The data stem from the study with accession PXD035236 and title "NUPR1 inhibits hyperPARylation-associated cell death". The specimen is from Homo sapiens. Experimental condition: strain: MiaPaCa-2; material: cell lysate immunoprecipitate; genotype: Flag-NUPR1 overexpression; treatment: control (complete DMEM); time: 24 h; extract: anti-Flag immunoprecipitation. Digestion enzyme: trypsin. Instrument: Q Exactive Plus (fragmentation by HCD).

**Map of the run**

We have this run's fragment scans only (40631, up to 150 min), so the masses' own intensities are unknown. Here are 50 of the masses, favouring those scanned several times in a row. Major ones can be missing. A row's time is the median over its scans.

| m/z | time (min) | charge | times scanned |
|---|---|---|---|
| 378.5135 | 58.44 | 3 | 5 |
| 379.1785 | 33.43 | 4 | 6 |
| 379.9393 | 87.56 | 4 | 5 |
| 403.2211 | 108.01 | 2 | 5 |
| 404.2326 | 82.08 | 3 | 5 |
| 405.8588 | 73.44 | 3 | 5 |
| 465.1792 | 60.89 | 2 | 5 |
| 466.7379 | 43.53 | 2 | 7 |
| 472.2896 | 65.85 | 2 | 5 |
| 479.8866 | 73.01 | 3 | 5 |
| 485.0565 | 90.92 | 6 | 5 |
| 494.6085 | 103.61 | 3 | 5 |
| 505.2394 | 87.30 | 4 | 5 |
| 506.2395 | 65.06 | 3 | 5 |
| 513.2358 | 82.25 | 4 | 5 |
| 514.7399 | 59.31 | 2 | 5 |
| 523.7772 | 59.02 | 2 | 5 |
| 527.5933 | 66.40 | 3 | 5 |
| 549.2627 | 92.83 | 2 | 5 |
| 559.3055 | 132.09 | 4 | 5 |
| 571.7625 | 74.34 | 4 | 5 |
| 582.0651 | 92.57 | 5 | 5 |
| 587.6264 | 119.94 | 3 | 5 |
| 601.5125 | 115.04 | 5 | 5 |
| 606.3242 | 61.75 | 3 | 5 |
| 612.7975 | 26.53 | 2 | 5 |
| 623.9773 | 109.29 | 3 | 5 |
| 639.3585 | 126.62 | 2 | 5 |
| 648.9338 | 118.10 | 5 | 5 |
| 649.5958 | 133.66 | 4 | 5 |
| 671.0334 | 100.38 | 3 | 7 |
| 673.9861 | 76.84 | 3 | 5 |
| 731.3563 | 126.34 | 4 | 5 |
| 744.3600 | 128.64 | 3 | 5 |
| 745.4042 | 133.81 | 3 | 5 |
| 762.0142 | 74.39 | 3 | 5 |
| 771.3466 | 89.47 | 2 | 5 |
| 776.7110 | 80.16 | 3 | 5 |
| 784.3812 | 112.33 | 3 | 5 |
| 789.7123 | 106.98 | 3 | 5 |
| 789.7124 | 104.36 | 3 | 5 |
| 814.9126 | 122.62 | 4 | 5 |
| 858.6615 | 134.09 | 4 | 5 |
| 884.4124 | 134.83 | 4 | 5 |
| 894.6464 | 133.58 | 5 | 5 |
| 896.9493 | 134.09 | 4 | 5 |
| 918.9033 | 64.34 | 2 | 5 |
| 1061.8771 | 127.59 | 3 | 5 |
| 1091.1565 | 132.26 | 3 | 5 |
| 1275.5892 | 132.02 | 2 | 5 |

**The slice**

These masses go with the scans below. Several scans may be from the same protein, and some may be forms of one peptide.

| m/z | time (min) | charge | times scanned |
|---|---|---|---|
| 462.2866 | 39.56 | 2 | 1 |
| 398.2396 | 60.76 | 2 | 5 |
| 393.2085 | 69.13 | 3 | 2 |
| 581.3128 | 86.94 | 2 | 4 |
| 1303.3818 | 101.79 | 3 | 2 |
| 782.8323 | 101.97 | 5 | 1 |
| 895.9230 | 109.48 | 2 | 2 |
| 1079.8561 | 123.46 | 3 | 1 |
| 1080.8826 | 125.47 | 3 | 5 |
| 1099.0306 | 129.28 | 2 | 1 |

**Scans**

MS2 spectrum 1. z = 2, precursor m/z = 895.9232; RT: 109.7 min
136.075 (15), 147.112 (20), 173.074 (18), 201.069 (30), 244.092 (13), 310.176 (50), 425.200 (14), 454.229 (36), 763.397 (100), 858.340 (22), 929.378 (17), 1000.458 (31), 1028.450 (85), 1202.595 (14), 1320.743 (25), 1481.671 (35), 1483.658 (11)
What it could be: no confident match

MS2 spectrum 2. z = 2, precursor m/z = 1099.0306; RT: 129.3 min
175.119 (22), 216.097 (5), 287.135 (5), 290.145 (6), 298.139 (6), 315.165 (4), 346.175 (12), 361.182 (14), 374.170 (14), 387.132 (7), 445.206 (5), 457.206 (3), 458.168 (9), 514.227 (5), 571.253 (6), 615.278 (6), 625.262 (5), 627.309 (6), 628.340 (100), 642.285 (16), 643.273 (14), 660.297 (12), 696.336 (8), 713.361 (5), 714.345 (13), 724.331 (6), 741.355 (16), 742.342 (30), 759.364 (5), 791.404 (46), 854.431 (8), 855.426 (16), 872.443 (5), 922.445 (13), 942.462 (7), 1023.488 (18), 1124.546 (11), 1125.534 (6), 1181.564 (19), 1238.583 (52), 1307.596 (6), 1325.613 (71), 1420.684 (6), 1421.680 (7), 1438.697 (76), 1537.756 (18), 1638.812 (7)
What it could be:
#1 D[-18.0106]LYANTVLSGGTTMYPGIADR [85%]
#2 other [15%]
Source protein: Actin, cytoplasmic 1 (ACTB, P60709) (or a close relative)
Peaks accounted for: 175.119: y1, 290.145: y2, 361.182: y3, 628.340: y6, 791.404: y7, 922.445: y8, 1023.488: y9, 1124.546: y10, 1181.564: y11, 1238.583: y12, 1325.613: y13, 1438.697: y14, 1537.756: y15, 1638.812: y16, 374.170: b3, 445.206: b4, 660.297: b6, 759.364: b7, 872.443: b8, 1307.596: y13-H2O, 1420.684: y14-H2O, 1421.680: y14-NH3, 642.285: b6-H2O, 643.273: b6-NH3, 741.355: b7-H2O, 742.342: b7-NH3, 854.431: b8-H2O, 855.426: b8-NH3, 942.462: b9-NH3, 346.175: a3, 216.097: internal-NT, 287.135: internal-ANT, 315.165: internal-NTV

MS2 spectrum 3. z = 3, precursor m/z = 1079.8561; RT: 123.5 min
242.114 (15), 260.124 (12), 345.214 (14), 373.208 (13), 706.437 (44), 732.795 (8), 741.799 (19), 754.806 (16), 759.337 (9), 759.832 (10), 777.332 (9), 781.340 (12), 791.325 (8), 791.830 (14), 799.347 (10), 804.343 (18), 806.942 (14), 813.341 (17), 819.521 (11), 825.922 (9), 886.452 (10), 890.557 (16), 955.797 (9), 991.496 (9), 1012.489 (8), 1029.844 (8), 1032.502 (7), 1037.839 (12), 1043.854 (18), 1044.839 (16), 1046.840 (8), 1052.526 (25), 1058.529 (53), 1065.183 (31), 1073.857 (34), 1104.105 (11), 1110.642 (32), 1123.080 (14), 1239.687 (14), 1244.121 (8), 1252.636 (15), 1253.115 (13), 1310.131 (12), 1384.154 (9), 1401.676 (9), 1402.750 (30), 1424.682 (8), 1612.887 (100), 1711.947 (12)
What it could be:
#1 TTGIVM[+15.9949]DSGDGVTHTVPIYEGYALPHAILR with a calcium ion in place of two protons (+37.947 Da) (unlocalised) [40%]
#2 other [60%]
Source protein: Actin, cytoplasmic 1 (ACTB, P60709) (or a close relative), if the peptide is right
Peaks accounted for: 706.437: y6, 819.521: y7, 890.557: y8, 1110.642: y10, 1239.687: y11, 1402.750: y12, 1612.887: y14, 806.942: y14(2+), 1711.947: y15, 1104.105: y20(2+), 1310.131: y24(2+), 1012.489: y28(3+), 260.124: b3, 373.208: b4, 813.341: b16(2+), 242.114: b3-H2O, 754.806: b15-H2O(2+), 804.343: b16-H2O(2+), 345.214: a4, 1058.529: parent-CH4SO(3+), 1073.857: parent-H2O(3+)

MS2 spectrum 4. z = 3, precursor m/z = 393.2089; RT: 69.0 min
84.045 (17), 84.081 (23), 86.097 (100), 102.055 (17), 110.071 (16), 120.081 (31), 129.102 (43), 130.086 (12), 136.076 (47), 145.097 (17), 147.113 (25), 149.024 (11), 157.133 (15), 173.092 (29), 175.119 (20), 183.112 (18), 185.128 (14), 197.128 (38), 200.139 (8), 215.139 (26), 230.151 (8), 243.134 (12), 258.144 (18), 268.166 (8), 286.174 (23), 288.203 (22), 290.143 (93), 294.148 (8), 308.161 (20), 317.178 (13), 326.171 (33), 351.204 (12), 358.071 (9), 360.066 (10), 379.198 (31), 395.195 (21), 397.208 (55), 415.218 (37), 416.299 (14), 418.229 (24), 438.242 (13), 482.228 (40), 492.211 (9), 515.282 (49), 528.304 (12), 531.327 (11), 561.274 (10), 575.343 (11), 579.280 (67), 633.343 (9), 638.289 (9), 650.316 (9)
What it could be:
#1 EITALAPSTM[+15.9949]K [99%]
Source protein: Actin, cytoplasmic 1 (ACTB, P60709) (or a close relative)
Peaks accounted for: 147.113: y1, 294.148: y2, 395.195: y3, 482.228: y4, 579.280: y5, 290.143: y5(2+), 650.316: y6, 243.134: b2, 415.218: b4, 528.304: b5, 129.102: y1-H2O, 130.086: y1-NH3, 230.151: y2-CH4SO, 418.229: y4-CH4SO, 515.282: y5-CH4SO, 561.274: y5-H2O, 258.144: y5-CH4SO(2+), 326.171: b3-H2O, 397.208: b4-H2O, 102.055: a1, 215.139: a2, 145.097: internal-TA-CO, 157.133: internal-AL-CO, 173.092: internal-TA, 185.128: internal-AL, 268.166: internal-ITA-H2O, 286.174: internal-ITA, 84.045: immonium E-H2O, 84.081: immonium K-NH3, 86.097: immonium L/I

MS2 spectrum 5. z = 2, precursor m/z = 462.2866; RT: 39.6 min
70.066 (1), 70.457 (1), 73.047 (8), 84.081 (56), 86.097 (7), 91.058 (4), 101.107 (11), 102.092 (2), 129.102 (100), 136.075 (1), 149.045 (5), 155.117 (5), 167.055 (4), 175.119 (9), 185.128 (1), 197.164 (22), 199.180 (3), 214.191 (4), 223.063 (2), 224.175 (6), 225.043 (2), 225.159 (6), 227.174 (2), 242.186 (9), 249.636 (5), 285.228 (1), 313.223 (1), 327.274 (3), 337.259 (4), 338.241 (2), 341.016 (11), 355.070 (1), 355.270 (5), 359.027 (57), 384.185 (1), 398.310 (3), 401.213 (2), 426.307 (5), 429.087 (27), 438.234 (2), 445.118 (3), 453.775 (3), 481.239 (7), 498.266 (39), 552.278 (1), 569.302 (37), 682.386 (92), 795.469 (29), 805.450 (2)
What it could be:
#1 KIIAPPER [99%]
Source protein: Actin, cytoplasmic 1 (ACTB, P60709) (or a close relative)
Peaks accounted for: 175.119: y1, 401.213: y3, 498.266: y4, 249.636: y4(2+), 569.302: y5, 682.386: y6, 795.469: y7, 242.186: b2, 355.270: b3, 426.307: b4, 384.185: y3-NH3, 481.239: y4-NH3, 552.278: y5-NH3, 224.175: b2-H2O, 225.159: b2-NH3, 337.259: b3-H2O, 338.241: b3-NH3, 101.107: a1, 214.191: a2, 327.274: a3, 398.310: a4, 453.775: parent-NH3(2+), 185.128: internal-IA, 199.180: internal-II-CO, 227.174: internal-II, 70.066: immonium P, 84.081: immonium K-NH3, 86.097: immonium L/I

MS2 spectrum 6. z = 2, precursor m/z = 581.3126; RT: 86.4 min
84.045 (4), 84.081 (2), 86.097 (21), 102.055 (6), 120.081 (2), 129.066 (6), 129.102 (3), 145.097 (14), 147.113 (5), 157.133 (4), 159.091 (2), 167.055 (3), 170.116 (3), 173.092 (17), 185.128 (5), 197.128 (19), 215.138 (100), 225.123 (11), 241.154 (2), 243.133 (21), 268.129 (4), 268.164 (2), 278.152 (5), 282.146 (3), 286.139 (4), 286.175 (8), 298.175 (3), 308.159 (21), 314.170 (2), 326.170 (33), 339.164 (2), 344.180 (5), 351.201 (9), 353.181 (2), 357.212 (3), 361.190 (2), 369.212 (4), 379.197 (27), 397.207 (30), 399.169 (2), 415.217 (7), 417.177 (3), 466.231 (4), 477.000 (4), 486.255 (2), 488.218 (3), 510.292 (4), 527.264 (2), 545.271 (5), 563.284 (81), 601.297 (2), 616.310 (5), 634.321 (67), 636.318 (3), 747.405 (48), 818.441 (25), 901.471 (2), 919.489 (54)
Relative to scan 4, this peptide measures about 15.99 Da lighter. The peaks in common include scan 4's b2, b4 and y1. Shifted by that mass, divided by the ion's charge: that scan's y2 to 278.152, y3 to 379.197, y4 to 466.231, y5 to 563.284, y5(2+) to 282.146.
What it could be:
#1 EITALAPSTMK [99%]
Source protein: Actin, cytoplasmic 1 (ACTB, P60709) (or a close relative)
Peaks accounted for: 147.113: y1, 278.152: y2, 379.197: y3, 466.231: y4, 563.284: y5, 282.146: y5(2+), 634.321: y6, 747.405: y7, 818.441: y8, 919.489: y9, 243.133: b2, 344.180: b3, 415.217: b4, 129.102: y1-H2O, 361.190: y3-H2O, 545.271: y5-H2O, 616.310: y6-H2O, 901.471: y9-H2O, 225.123: b2-H2O, 326.170: b3-H2O, 397.207: b4-H2O, 510.292: b5-H2O, 102.055: a1, 215.138: a2, 145.097: internal-TA-CO, 157.133: internal-AL-CO, 173.092: internal-TA, 185.128: internal-AL, 268.129: internal-PST-H2O, 268.164: internal-ITA-H2O, 286.139: internal-PST, 286.175: internal-ITA, 357.212: internal-TALA, 369.212: internal-LAPS, 417.177: internal-PSTM, 84.045: immonium E-H2O, 84.081: immonium K-NH3, 86.097: immonium L/I

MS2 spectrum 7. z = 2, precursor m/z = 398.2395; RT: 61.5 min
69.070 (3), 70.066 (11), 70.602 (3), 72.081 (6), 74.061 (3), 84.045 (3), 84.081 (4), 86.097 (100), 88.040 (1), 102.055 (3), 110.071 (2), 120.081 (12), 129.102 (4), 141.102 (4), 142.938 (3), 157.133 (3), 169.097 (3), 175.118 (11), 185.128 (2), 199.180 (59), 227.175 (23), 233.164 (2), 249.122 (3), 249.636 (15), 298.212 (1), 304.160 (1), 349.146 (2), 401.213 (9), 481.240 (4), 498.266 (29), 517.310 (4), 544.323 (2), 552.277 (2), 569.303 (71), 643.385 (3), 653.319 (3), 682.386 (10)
Compared with scan 5, this peptide measures about 128.09 Da lighter. The peaks in common include that scan's y1, y3, y4, y4(2+), y5 and y6. Moved by the same mass: that scan's b3 to 227.175 (b2 here), b4 to 298.212 (b3 here).
What it could be:
#1 IIAPPER [99%]
Source protein: Actin, cytoplasmic 1 (ACTB, P60709) (or a close relative)
Peaks accounted for: 175.118: y1, 304.160: y2, 401.213: y3, 498.266: y4, 249.636: y4(2+), 569.303: y5, 682.386: y6, 227.175: b2, 298.212: b3, 481.240: y4-NH3, 552.277: y5-NH3, 199.180: a2, 141.102: internal-AP-CO, 157.133: internal-IA-CO, 169.097: internal-AP, 185.128: internal-IA, 70.066: immonium P, 84.045: immonium E-H2O, 86.097: immonium L/I, 102.055: immonium E

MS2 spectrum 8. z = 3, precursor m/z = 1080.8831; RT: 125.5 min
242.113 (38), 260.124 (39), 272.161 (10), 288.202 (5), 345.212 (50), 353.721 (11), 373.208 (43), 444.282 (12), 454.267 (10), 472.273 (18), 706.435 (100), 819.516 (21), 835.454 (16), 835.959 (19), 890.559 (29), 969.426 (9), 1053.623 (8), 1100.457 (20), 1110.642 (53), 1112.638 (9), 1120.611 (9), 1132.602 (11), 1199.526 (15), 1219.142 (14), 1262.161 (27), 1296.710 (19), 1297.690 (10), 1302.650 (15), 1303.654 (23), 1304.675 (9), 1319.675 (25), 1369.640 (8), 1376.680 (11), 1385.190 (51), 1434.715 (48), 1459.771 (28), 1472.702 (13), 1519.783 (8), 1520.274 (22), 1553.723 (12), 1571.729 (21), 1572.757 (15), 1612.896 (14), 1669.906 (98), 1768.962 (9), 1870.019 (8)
What it could be:
#1 TTGIVMDSGDGVTHTVPIYE[+57.0215]GYALPHAILR [90%]
Source protein: Actin, cytoplasmic 1 (ACTB, P60709) (or a close relative)
Peaks accounted for: 288.202: y2, 706.435: y6, 353.721: y6(2+), 819.516: y7, 890.559: y8, 1053.623: y9, 1110.642: y10, 1296.710: y11, 1459.771: y12, 1669.906: y14, 835.454: y14(2+), 1768.962: y15, 1870.019: y16, 1132.602: y20(2+), 1262.161: y23(2+), 1319.675: y24(2+), 1434.715: y26(2+), 1519.783: y28(2+), 260.124: b3, 373.208: b4, 472.273: b5, 1571.729: b16, 345.212: y6-NH3(2+), 1376.680: y25-NH3(2+), 242.113: b3-H2O, 454.267: b5-H2O, 1553.723: b16-H2O, 444.282: a5, 272.161: internal-TGI, 835.959: y14(2+) iso1, 1520.274: y28(2+) iso1

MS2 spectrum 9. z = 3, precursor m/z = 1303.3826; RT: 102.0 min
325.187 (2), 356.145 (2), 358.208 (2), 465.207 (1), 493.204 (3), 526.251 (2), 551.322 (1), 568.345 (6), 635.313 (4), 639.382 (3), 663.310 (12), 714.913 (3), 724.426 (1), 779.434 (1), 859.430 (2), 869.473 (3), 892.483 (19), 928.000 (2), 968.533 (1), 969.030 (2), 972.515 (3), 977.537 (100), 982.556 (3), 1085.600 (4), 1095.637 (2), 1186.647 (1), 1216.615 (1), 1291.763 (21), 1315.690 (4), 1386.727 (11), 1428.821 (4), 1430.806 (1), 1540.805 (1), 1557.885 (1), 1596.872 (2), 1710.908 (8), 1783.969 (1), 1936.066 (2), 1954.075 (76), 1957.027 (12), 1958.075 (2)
What it could be: not identified

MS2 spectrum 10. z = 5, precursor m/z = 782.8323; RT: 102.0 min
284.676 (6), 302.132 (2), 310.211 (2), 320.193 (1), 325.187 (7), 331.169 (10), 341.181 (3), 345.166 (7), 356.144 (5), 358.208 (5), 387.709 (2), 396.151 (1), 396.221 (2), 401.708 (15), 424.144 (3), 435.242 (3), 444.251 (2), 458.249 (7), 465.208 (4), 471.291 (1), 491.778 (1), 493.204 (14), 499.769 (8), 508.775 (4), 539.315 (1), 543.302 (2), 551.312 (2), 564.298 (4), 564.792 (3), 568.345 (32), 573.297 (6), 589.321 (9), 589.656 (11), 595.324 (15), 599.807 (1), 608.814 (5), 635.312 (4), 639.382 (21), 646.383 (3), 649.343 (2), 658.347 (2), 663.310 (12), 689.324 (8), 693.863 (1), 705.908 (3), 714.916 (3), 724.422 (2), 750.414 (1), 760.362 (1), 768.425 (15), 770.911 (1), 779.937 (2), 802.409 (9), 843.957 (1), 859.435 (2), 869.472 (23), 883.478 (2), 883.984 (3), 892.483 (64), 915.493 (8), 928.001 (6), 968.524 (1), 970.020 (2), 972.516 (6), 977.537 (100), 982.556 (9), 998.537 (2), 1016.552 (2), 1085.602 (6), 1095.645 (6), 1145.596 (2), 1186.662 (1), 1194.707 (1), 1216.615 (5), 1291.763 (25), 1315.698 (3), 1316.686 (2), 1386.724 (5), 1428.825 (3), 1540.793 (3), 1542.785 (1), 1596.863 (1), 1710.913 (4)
What it could be:
#1 VQVEVKSVQESGTLPLMEEC[+57.0215]ILSVGIGC[+57.0215]VKVRPLR [45%]
#2 other [55%]
Peaks accounted for: 970.020: y17-NH3(2+)

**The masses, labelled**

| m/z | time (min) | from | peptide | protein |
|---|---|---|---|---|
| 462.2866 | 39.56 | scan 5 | KIIAPPER | ACTB (or a close relative) |
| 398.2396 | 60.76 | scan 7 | IIAPPER | ACTB (or a close relative) |
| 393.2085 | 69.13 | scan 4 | EITALAPSTM[+15.9949]K | ACTB (or a close relative) |
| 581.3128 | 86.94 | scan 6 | EITALAPSTMK | ACTB (or a close relative) |
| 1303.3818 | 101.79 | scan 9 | not assigned | - |
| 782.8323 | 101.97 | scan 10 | VQVEVKSVQESGTLPLMEEC[+57.0215]ILSVGIGC[+57.0215]VKVRPLR (only a guess) | - |
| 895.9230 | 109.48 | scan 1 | not assigned | - |
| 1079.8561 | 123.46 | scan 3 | TTGIVM[+15.9949]DSGDGVTHTVPIYEGYALPHAILR with a calcium ion in place of two protons (+37.947 Da); the site is not settled (only a guess) | ACTB (or a close relative), if the peptide is right |
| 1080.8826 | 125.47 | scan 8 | TTGIVMDSGDGVTHTVPIYE[+57.0215]GYALPHAILR | ACTB (or a close relative) |
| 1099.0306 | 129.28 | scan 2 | D[-18.0106]LYANTVLSGGTTMYPGIADR | ACTB (or a close relative) |

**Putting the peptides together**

- Scans 2, 4, 5, 6, 7 and 8: 5 peptides of Actin, cytoplasmic 1 (ACTB, P60709). These scans cover residues 148-177, 292-312, 316-326 and 328-335 of its 375 residues. Each could also come from a close relative. Scan 3 may belong here too.